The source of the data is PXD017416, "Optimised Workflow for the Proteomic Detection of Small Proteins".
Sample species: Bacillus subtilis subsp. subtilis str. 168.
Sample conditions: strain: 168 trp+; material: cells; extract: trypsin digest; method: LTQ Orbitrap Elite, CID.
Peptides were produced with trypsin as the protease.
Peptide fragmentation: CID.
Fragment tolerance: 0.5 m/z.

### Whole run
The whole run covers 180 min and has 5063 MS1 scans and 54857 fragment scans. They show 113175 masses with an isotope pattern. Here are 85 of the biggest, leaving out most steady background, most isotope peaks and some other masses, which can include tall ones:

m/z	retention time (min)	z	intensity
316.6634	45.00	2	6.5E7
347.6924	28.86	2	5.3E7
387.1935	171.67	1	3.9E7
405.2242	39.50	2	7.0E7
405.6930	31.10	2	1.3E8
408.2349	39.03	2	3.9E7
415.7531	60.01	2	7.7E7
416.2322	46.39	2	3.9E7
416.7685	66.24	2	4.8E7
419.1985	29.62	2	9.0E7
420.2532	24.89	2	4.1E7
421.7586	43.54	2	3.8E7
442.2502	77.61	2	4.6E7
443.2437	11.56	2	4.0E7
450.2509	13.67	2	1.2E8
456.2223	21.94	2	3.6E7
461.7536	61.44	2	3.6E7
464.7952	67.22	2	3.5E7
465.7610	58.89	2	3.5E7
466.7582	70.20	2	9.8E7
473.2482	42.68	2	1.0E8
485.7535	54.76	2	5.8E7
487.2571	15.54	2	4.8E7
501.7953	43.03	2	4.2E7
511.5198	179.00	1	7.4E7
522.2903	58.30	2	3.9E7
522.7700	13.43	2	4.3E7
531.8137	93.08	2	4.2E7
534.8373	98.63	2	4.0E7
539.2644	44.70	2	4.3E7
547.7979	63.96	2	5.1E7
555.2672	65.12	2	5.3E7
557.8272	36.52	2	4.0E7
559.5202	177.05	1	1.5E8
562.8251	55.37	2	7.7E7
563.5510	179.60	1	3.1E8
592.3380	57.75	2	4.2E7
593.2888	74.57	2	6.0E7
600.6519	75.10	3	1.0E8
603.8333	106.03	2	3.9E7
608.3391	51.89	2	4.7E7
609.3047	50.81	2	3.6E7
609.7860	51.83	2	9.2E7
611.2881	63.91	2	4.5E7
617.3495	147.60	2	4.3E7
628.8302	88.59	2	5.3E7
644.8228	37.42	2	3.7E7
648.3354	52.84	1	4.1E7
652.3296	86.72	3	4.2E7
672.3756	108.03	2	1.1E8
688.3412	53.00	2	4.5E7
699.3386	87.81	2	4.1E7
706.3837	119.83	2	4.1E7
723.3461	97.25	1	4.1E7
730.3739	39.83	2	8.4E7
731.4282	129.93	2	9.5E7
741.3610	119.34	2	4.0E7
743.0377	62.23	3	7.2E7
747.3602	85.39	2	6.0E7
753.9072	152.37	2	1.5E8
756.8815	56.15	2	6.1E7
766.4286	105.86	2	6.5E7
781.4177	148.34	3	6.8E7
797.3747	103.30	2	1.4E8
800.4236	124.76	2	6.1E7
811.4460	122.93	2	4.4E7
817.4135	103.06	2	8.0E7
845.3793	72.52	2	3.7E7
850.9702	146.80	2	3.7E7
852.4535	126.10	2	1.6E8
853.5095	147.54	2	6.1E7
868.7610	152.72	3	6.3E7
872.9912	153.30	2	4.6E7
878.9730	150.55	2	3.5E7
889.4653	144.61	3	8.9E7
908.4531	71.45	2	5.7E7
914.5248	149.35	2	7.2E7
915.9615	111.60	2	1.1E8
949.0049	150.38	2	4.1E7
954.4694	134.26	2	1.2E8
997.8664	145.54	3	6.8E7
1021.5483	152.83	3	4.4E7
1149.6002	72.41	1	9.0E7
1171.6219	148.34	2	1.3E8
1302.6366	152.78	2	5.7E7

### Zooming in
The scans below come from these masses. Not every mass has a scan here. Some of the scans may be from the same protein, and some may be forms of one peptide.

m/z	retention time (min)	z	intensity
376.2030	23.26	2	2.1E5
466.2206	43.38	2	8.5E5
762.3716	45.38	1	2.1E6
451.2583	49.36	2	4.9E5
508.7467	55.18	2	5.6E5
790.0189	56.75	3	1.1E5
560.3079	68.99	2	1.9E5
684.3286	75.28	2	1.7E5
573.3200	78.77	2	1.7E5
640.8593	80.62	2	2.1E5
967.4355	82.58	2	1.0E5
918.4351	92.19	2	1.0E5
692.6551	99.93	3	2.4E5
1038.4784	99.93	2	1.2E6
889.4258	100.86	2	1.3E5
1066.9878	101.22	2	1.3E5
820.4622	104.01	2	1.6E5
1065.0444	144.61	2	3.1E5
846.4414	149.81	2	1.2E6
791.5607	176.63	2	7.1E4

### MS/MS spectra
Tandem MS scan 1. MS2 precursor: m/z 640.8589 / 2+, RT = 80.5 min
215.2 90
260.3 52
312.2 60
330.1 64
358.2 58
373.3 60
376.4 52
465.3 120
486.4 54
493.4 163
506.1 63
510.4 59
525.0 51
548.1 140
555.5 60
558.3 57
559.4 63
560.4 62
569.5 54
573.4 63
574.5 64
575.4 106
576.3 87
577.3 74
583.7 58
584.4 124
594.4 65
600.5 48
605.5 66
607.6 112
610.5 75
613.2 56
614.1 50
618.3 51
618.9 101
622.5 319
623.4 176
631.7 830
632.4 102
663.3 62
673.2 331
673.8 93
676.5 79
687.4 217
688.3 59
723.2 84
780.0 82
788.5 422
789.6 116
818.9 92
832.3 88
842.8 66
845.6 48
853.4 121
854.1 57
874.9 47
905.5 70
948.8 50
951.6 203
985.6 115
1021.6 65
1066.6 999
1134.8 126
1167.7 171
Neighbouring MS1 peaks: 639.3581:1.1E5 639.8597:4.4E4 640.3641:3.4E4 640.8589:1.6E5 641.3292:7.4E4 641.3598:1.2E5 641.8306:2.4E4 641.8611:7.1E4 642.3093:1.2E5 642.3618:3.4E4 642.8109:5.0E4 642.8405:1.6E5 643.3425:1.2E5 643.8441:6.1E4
Peak labels: b2 215.2, y2 260.3, b3-H2O 312.2, b3 330.1, y3 373.3, a4 465.3, y4 486.4, b4 493.4, y5-H2O 555.5, y5 573.4, y10-H2O^2 575.4, y10^2 584.4, b5 594.4, prec-H2O^2 631.7, y6 687.4, y6 isotope 688.3, y7 788.5, y7 isotope 789.6, y8 951.6, b9 1021.6, y9 1066.6, y10 1167.7
Peptide: ITDYTNSILIK, almost certain, 99%

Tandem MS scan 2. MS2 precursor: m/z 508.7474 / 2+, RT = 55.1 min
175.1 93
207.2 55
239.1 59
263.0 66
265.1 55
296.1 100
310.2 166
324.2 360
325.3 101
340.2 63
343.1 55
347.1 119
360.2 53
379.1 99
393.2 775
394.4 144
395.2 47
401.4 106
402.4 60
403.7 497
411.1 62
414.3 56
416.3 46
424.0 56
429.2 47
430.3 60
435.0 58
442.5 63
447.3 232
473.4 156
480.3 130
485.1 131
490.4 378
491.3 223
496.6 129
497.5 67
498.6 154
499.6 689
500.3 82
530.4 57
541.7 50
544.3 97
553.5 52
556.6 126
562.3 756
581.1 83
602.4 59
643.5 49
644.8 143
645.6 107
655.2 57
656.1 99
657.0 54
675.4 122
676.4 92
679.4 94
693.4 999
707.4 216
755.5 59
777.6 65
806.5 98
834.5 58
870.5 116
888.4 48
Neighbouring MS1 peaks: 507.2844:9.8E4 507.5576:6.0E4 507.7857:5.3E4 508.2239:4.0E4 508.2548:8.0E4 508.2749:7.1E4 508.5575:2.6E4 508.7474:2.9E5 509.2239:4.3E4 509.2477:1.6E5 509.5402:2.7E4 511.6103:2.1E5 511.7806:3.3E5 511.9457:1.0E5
Peak labels: y2 310.2, b3 324.2, y5^2 347.1, y6^2 403.7, y3-H2O 429.2, y3-NH3 430.3, y3 447.3, prec-H2O^2 499.6, y4-H2O 544.3, y4 562.3, a6 679.4, y5 693.4, b6 707.4, y6 806.5, b7 870.5, y7-NH3 888.4
Peptide: [Gln->pyro-Glu]-QVIMDHYK, almost certain, 99%

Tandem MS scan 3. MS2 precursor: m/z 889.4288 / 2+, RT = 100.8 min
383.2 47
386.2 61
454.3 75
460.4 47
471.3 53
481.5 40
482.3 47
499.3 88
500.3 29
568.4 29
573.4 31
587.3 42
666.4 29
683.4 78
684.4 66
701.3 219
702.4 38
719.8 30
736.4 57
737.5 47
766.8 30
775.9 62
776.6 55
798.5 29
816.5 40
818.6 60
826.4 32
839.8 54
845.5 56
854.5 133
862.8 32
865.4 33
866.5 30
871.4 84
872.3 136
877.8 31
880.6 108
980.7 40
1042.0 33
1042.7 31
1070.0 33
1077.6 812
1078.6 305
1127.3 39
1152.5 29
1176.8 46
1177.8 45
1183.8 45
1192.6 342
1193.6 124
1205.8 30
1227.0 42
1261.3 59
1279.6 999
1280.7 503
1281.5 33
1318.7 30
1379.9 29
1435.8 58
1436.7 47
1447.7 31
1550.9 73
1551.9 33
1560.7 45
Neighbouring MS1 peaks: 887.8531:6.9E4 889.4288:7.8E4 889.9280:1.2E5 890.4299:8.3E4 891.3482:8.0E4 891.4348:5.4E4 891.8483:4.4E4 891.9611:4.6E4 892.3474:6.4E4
Peak labels: b4-NH3 383.2, y4 460.4, a5 471.3, b5-NH3 482.3, b5 499.3, b5 isotope 500.3, b6-H2O 568.4, y5 573.4, b7-H2O 683.4, b7 701.3, b7 isotope 702.4, y6 736.4, y14^2 775.9, b8 798.5, y7 865.4, prec-H2O^2 880.6, y9 1077.6, y9 isotope 1078.6, y10 1192.6, y10 isotope 1193.6, y11 1279.6, y11 isotope 1280.7, b12 1318.7, y13 1435.8, y13 isotope 1436.7, b13 1447.7, b14 1560.7
Peptide: LNDGVSDPDEYLEIAK, almost certain, 99%

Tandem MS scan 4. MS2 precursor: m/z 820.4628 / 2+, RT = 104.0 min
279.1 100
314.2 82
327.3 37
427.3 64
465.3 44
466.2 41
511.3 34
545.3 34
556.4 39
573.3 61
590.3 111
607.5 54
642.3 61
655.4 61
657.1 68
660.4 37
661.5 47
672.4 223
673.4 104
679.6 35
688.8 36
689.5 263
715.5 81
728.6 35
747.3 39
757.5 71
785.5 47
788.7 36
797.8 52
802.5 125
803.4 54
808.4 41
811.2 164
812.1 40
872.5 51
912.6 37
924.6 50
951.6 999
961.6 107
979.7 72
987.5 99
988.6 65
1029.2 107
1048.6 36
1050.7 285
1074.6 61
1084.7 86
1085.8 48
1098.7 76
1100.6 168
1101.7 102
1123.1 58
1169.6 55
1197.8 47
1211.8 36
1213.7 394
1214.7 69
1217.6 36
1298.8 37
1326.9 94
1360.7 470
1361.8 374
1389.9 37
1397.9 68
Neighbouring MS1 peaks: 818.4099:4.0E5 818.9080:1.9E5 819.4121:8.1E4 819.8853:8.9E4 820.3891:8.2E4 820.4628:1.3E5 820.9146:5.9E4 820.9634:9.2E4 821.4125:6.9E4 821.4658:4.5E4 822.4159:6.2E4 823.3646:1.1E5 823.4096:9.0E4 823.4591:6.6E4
Peak labels: b3 314.2, b4 427.3, y6-NH3 511.3, b5-NH3 573.3, b5 590.3, y12^2 607.5, y7 642.3, a6 661.5, b6-NH3 672.4, b6-NH3 isotope 673.4, b6 689.5, y10 951.6, y11 1050.7, a10 1084.7, b11 1211.8, y12 1213.7, y12 isotope 1214.7, y13 1326.9, y14 1397.9
Peptide: NQALYVPVLNVGPAGK, highly likely, 90%

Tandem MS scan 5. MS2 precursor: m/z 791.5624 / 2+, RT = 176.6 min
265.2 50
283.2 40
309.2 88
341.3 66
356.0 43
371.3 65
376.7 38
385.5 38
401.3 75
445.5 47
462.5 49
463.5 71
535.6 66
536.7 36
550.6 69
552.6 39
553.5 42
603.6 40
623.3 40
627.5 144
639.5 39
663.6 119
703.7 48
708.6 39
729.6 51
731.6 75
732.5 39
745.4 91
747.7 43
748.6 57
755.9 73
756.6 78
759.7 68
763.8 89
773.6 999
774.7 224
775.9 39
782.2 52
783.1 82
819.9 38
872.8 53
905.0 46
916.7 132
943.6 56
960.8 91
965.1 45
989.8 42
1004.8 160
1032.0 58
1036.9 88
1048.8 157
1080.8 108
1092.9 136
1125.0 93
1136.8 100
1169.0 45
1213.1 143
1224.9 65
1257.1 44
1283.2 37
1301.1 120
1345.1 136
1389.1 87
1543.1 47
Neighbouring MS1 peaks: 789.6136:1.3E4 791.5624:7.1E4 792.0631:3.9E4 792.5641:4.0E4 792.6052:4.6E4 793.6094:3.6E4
Peak labels: no ion series assigned
Peptide: not identified

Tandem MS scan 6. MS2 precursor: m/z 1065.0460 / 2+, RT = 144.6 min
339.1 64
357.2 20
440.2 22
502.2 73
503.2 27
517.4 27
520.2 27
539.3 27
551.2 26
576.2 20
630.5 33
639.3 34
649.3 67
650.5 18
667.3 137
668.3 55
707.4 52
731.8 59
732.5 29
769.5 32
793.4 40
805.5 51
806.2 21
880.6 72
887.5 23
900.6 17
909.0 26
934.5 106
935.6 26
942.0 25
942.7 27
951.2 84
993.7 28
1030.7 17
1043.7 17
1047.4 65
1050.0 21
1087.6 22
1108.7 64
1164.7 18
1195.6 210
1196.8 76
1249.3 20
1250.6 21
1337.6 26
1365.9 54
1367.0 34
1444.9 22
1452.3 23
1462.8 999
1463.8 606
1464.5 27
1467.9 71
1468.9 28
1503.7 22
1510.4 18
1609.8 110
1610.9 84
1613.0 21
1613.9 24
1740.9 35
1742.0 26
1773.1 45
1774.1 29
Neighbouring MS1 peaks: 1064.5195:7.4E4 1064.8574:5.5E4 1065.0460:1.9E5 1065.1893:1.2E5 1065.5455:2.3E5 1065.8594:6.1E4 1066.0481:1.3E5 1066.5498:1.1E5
Peak labels: b3 357.2, b4-H2O 502.2, y4 517.4, b4 520.2, y5 630.5, a5 639.3, b5-H2O 649.3, b5 667.3, b5 isotope 668.3, y14^2 805.5, y7 880.6, b8 934.5, b8 isotope 935.6, y16^2 951.2, y8 993.7, y9 1108.7, y10 1195.6, y10 isotope 1196.8, y12 1365.9, y12 isotope 1367.0, y13-H2O 1444.9, y13 1462.8, y13 isotope 1463.8, y14 1609.8, y14 isotope 1610.9, b14 1613.0, b14 isotope 1613.9, b15 1740.9, b15 isotope 1742.0, y15 1773.1, y15 isotope 1774.1
Peptide: EVQYFPGLSDLSYLQLEK, almost certain, 99%

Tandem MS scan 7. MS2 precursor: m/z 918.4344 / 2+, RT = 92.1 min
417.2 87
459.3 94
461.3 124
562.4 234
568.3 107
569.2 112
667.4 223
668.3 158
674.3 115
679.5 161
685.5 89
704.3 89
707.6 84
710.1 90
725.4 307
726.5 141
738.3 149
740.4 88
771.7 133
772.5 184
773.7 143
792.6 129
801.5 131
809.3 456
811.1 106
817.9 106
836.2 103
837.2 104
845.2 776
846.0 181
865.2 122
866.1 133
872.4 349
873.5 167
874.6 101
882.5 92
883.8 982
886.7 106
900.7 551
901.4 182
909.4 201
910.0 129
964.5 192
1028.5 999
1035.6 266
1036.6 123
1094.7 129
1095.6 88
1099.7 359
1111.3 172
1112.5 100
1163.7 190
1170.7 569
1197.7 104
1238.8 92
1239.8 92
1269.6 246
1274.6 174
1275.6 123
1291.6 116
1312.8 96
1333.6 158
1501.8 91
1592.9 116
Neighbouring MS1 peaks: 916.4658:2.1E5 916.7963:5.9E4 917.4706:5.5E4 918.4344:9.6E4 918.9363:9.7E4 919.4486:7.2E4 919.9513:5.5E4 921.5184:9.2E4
Peak labels: b4 417.2, y5 461.3, y6 562.4, y7 725.4, y7 isotope 726.5, b7 801.5, y15^2 845.2, y8 872.4, y8 isotope 873.5, prec-H2O^2 909.4, b8 964.5, y9 1035.6, y9 isotope 1036.6, y10 1163.7, b10 1274.6, b10 isotope 1275.6, y11 1291.6, b13-H2O 1501.8
Peptide: FPGDQQQYFYTGSIGK, almost certain, 99%

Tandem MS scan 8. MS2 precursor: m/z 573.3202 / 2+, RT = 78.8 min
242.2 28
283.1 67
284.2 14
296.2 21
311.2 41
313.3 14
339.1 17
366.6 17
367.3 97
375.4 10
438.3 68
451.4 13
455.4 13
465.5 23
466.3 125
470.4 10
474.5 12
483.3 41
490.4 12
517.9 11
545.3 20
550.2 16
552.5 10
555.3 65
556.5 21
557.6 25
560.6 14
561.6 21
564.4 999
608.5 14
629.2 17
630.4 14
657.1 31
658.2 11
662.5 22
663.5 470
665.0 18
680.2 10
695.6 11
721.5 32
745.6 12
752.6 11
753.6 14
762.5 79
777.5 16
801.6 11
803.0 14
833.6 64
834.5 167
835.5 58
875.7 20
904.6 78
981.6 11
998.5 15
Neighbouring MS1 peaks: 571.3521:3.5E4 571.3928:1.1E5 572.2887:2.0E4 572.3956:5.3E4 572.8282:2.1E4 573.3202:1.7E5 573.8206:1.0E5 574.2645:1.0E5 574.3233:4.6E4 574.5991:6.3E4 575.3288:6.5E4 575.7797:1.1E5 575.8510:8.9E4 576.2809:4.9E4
Peak labels: b2 242.2, b3-NH3 296.2, b4-NH3 367.3, b5-NH3 466.3, b5 483.3, prec-H2O^2 564.4, y5 663.5, y6 762.5, y7 833.6, y8 904.6
Peptide: QLAAVPDLYR, almost certain, 99%

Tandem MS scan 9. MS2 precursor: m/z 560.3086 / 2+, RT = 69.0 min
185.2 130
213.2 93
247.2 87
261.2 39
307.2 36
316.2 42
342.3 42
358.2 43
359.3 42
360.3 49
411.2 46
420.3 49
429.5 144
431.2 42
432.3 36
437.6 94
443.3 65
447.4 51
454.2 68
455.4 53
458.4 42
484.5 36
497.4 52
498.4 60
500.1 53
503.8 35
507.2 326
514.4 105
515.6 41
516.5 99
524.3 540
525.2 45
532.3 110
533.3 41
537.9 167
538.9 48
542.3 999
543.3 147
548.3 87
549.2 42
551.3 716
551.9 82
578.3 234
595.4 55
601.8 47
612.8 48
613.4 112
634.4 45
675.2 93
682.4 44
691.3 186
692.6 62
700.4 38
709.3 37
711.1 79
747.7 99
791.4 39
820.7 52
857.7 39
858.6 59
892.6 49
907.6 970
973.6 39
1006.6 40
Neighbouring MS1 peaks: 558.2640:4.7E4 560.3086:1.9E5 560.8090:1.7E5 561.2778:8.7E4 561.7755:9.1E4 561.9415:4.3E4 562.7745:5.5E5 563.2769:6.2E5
Peak labels: a2 185.2, b2 213.2, y2 307.2, b4-H2O 411.2, y3 420.3, b4 429.5, y9^2 503.8, y4 507.2, b5-H2O 524.3, b5-H2O isotope 525.2, b5 542.3, b5 isotope 543.3, prec-H2O^2 551.3, y5 578.3, b6-H2O 595.4, b6 613.4, b7-H2O 682.4, y6 691.3, b7 700.4, y8 907.6, b9 973.6, y9 1006.6
Peptide: IVSELASLC[Carbamidomethyl]K, almost certain, 99%

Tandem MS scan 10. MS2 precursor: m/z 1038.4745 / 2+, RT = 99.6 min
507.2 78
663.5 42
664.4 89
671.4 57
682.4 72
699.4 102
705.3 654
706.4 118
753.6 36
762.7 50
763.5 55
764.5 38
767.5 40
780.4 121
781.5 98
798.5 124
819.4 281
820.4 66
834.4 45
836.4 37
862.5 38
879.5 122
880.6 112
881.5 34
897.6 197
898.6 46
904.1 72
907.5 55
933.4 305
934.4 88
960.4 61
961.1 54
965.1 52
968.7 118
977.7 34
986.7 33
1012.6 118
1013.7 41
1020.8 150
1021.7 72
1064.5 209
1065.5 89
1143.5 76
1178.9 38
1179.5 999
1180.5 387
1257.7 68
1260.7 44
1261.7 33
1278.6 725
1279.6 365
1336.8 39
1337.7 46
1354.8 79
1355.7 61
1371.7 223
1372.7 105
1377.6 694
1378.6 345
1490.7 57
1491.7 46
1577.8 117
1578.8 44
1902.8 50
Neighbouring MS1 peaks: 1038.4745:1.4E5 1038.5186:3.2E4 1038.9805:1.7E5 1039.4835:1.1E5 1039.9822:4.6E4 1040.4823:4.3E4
Peak labels: y4 507.2, a7 671.4, b7-NH3 682.4, b7 699.4, y6 705.3, y6 isotope 706.4, b8-H2O or y14-H2O^2 780.4, b8 798.5, y7 819.4, y7 isotope 820.4, b9-H2O 879.5, b9 897.6, b9 isotope 898.6, y16^2 904.1, y8 933.4, y8 isotope 934.4, y17^2 960.4, b10 1012.6, b10 isotope 1013.7, y9 1064.5, y9 isotope 1065.5, b11 1143.5, y10 1179.5, y10 isotope 1180.5, b12 1257.7, y11-H2O 1260.7, y11-H2O isotope 1261.7, y11 1278.6, y11 isotope 1279.6, b13-NH3 1354.8, b13-NH3 isotope 1355.7, b13 1371.7, b13 isotope 1372.7, y12 1377.6, y12 isotope 1378.6, y13 1490.7, y13 isotope 1491.7, y14 1577.8, y14 isotope 1578.8
Peptide: GVLNDSIVVDMNNPTC[Carbamidomethyl]GDR, almost certain, 99%

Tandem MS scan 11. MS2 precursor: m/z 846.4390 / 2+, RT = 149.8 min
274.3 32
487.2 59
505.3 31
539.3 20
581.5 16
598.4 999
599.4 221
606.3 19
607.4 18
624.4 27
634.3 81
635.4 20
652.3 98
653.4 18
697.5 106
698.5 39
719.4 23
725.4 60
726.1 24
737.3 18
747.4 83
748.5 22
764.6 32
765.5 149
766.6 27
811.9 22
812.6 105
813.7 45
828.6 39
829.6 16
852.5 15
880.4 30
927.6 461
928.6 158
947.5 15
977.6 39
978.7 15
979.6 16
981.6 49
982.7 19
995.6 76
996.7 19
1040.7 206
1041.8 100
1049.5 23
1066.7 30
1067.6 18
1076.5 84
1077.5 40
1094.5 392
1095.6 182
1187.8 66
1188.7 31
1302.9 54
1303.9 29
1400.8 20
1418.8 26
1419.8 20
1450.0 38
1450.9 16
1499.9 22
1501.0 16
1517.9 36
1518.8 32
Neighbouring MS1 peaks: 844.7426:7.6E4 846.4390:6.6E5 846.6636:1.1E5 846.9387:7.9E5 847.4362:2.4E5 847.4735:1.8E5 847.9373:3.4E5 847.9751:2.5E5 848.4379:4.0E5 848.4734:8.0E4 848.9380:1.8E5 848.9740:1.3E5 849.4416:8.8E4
Peak labels: y2 274.3, b4-H2O 487.2, b4 505.3, y5 598.4, y5 isotope 599.4, a5 624.4, b5-H2O 634.3, b5-H2O isotope 635.4, b5 or y11^2 652.3, y6 697.5, y6 isotope 698.5, y12^2 725.4, b6-H2O 747.4, b6-H2O isotope 748.5, b6 765.5, b6 isotope 766.6, y7 812.6, y7 isotope 813.7, b7 880.4, y8 927.6, y8 isotope 928.6, b8-H2O 977.6, b8-H2O isotope 978.7, b8 995.6, b8 isotope 996.7, y9 1040.7, y9 isotope 1041.8, a9 1066.7, b9-H2O 1076.5, b9-H2O isotope 1077.5, b9 1094.5, b9 isotope 1095.6, y10 1187.8, y10 isotope 1188.7, y11 1302.9, y11 isotope 1303.9, b12-H2O 1400.8, b12 1418.8, b12 isotope 1419.8, b13-H2O 1499.9, b13-H2O isotope 1501.0, b13 1517.9, b13 isotope 1518.8
Peptide: EIFDFIDDVPNLVR, almost certain, 99%

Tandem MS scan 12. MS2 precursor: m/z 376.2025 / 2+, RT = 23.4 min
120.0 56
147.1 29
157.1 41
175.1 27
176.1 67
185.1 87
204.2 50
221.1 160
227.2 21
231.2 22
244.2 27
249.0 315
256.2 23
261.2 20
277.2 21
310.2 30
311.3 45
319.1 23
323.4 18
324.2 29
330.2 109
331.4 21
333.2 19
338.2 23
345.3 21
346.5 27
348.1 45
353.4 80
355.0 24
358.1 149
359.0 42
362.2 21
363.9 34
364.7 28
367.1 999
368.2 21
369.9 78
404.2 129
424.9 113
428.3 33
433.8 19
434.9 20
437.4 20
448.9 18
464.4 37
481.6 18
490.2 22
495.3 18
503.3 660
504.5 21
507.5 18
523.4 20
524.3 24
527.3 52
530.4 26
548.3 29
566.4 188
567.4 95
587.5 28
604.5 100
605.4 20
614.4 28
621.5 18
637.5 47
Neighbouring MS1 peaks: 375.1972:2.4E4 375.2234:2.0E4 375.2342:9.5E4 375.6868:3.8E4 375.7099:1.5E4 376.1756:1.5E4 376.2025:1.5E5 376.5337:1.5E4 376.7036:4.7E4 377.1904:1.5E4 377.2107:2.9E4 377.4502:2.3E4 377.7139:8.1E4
Peak labels: y1 147.1, y2 204.2, a2 221.1, b2-H2O 231.2, b2 249.0, b3-H2O 330.2, b3 348.1, prec-H2O^2 367.1, y4 404.2, y5 503.3, y5 isotope 504.5, b5 548.3, y6 604.5
Peptide: FTVAEGK, almost certain, 99%

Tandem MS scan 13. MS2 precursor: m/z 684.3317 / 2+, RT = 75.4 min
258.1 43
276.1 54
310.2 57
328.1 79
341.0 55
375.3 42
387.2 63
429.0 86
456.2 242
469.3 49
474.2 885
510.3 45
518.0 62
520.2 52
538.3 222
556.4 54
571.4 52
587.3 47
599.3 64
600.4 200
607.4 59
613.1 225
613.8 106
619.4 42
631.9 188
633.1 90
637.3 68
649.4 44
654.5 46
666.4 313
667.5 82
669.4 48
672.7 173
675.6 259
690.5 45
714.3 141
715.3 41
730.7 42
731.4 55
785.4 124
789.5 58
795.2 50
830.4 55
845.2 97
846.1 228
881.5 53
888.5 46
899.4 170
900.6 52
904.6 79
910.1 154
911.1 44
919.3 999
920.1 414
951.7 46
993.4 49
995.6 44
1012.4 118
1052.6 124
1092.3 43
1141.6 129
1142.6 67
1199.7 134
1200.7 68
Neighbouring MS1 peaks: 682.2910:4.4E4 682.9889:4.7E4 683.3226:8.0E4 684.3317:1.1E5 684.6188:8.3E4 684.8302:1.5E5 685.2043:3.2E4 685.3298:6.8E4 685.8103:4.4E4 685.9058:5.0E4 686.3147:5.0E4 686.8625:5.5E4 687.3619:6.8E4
Peak labels: y2 276.1, b4 469.3, y9^2 571.4, y4 599.3, b6-NH3 637.3, b6 654.5, prec-H2O^2 675.6, y5 714.3, y5 isotope 715.3, y6 785.4, y7-H2O 881.5, y7 899.4, y7 isotope 900.6, a8 904.6, y8 1012.4, y9 1141.6, y9 isotope 1142.6
Peptide: LLELNADYC[Carbamidomethyl]EK, highly likely, 90%

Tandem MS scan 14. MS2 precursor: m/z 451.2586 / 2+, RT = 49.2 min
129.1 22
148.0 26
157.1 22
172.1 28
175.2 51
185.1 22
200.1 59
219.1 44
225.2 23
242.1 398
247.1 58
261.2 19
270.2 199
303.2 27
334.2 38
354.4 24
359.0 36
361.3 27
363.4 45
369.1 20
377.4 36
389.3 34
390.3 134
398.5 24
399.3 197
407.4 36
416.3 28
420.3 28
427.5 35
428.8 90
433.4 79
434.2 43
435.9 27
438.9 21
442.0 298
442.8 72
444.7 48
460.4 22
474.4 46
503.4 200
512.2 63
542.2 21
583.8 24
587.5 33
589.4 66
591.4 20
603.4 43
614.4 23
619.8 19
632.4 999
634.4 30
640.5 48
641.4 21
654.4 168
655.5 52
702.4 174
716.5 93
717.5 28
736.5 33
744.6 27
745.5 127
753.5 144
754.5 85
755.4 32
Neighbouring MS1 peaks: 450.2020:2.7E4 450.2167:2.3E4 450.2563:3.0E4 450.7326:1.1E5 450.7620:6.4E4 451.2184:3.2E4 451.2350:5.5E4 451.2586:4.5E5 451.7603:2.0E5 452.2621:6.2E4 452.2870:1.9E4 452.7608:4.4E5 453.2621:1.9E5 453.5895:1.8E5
Peak labels: a2 242.1, y2 261.2, b2 270.2, y3 390.3, b3 399.3, y4 503.4, b4 512.2, y5-H2O 614.4, y5 632.4, y6 745.5
Peptide: RIELENK, almost certain, 99%

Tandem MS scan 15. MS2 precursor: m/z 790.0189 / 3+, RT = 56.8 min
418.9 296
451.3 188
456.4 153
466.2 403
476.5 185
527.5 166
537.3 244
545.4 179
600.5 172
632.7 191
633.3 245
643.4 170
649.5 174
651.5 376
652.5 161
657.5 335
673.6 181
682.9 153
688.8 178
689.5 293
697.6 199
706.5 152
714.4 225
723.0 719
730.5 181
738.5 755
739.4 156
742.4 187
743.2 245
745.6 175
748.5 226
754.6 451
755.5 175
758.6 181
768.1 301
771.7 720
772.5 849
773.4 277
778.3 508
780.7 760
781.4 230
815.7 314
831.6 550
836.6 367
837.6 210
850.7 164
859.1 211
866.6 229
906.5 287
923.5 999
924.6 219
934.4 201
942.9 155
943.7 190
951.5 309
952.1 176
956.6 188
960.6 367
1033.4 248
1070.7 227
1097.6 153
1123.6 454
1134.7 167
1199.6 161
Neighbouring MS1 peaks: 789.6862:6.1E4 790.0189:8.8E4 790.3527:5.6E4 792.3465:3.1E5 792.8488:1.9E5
Peak labels: y3 466.2, y4 537.3, b10^2 600.5, y5-H2O 633.3, y11^2 649.5, y5 651.5, y5 isotope 652.5, b11^2 657.5, y12^2 706.5, b6 714.4, b12^2 723.0, y6 738.5, y6 isotope 739.4, b14^2 815.7, b15^2 859.1, y7 866.6, y8-NH3 906.5, y8 923.5, y8 isotope 924.6, b17^2 951.5, b8 956.6, b18^2 1033.4, b9 1070.7, b10 1199.6
Peptide: GIQYHDELNENMGQSNAYQR via the M+1 peak, highly likely, 95%

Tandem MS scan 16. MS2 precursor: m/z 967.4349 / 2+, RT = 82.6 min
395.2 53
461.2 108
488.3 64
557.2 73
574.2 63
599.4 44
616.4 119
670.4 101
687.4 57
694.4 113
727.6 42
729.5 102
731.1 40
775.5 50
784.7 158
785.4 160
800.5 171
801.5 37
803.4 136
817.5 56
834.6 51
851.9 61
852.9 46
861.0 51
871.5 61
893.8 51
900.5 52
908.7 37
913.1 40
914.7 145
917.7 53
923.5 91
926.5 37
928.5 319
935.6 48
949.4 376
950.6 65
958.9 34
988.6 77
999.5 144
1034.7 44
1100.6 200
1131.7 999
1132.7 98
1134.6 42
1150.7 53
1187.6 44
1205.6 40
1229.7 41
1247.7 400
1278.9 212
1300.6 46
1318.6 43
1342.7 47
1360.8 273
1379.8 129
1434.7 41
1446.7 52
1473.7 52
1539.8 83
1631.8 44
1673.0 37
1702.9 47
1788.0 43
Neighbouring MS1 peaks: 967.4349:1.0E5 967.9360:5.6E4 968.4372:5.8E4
Peak labels: b3 395.2, y5 488.3, y6-NH3 599.4, y6 616.4, y7 729.5, a6 775.5, b6-H2O 785.4, y8 800.5, y8 isotope 801.5, b6 803.4, b7 900.5, y10 1034.7, y11 1131.7, y11 isotope 1132.7, b9 1134.6, b10-H2O 1187.6, b10 1205.6, y12 1278.9, b11-H2O 1300.6, b11 1318.6, y13 1379.8, b12 1446.7, y14 1539.8, b14 1631.8
Peptide: C[Carbamidomethyl]AYC[Carbamidomethyl]TFPAYAIQGQAGR, almost certain, 98%

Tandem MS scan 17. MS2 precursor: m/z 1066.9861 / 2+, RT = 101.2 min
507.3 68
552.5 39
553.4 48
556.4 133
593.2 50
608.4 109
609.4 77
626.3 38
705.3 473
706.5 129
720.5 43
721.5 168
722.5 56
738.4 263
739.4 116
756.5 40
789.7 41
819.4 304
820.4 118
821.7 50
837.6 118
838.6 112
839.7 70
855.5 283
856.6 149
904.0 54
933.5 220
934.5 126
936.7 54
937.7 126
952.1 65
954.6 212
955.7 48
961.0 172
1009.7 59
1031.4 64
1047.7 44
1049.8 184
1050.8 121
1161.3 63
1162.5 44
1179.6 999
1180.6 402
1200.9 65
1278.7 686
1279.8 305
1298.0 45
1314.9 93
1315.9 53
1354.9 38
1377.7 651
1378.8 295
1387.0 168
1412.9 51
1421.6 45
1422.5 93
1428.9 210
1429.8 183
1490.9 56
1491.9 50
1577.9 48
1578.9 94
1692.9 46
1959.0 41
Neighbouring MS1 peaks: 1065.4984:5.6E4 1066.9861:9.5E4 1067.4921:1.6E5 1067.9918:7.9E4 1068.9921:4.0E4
Against scan 10, this peptide measures about 57.02 Da heavier. The peaks in common include that scan's y7, y8, y10, y11, y12, y13, y14 and y16^2. Shifted by that mass: scan 10's b7 to 756.5, b8 to 855.5, b9 to 954.6, b12 to 1314.9, b13 to 1428.9.
Peak labels: y4 507.3, b5 556.4, y5 608.4, b6-NH3 626.3, y6 705.3, y6 isotope 706.5, b7-H2O 738.4, b7 756.5, y7 819.4, y7 isotope 820.4, b8-H2O 837.6, b8 855.5, b8 isotope 856.6, y16^2 904.0, y8 933.5, y8 isotope 934.5, b9-H2O 936.7, b9-NH3 937.7, b9 954.6, b9 isotope 955.7, y10 1179.6, y10 isotope 1180.6, y11 1278.7, y11 isotope 1279.8, b12 1314.9, b12 isotope 1315.9, y12 1377.7, y12 isotope 1378.8, b13 1428.9, b13 isotope 1429.8, y13 1490.9, y13 isotope 1491.9, y14 1577.9, y15 1692.9, b18 1959.0
Peptide: [Carbamidomethyl]-GVLNDSIVVDMNNPTC[Carbamidomethyl]GDR, about even, 50%; else other, about even, 50%

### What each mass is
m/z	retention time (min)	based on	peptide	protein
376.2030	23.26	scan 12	FTVAEGK	ymdB
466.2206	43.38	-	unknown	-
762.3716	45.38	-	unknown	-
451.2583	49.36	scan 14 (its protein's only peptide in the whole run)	RIELENK	yvfT (rests on one peptide)
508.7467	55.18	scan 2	[Gln->pyro-Glu]-QVIMDHYK	sufU
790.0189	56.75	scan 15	GIQYHDELNENMGQSNAYQR via the M+1 peak	polC
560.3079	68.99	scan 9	IVSELASLC[Carbamidomethyl]K	yqjN
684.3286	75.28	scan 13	LLELNADYC[Carbamidomethyl]EK	yqjN
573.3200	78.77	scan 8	QLAAVPDLYR	hemZ
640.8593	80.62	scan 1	ITDYTNSILIK	polC
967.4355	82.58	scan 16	C[Carbamidomethyl]AYC[Carbamidomethyl]TFPAYAIQGQAGR	hemZ
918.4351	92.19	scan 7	FPGDQQQYFYTGSIGK	yqjN
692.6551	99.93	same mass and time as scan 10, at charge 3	GVLNDSIVVDMNNPTC[Carbamidomethyl]GDR	sufU
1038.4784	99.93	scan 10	GVLNDSIVVDMNNPTC[Carbamidomethyl]GDR	sufU
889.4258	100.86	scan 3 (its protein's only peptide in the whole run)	LNDGVSDPDEYLEIAK	yokI (or a close relative) (rests on one peptide)
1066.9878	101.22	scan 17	[Carbamidomethyl]-GVLNDSIVVDMNNPTC[Carbamidomethyl]GDR (uncertain)	sufU, if the peptide is right
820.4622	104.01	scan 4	NQALYVPVLNVGPAGK	yqjN
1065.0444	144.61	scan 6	EVQYFPGLSDLSYLQLEK	yqjN
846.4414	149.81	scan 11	EIFDFIDDVPNLVR	ymdB
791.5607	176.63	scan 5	unknown	-

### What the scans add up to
- Scans 1 and 15: 2 peptides of DNA polymerase III PolC-type (polC, P13267). These scans cover residues 263-273 and 589-608 of its 1437 residues.
- Scans 2 and 10: 2 peptides of Zinc-dependent sulfurtransferase SufU (sufU, O32163). These scans cover residues 13-20 and 26-44 of its 147 residues. Scan 17 may belong here too.
- Scans 4, 6, 7, 9 and 13: 5 peptides of Uncharacterized protein YqjN (yqjN, P54551). These scans cover residues 206-221, 254-264, 392-401, 448-465 and 489-504 of its 547 residues.
- Scans 8 and 16: 2 peptides of Oxygen-independent coproporphyrinogen-III oxidase-like protein HemZ (hemZ, Q796V8). These scans cover residues 157-166 and 184-200 of its 501 residues.
- Scans 11 and 12: 2 peptides of 2',3'-cyclic-nucleotide 2'-phosphodiesterase (ymdB, O31775). These scans cover residues 74-87 and 225-231 of its 264 residues.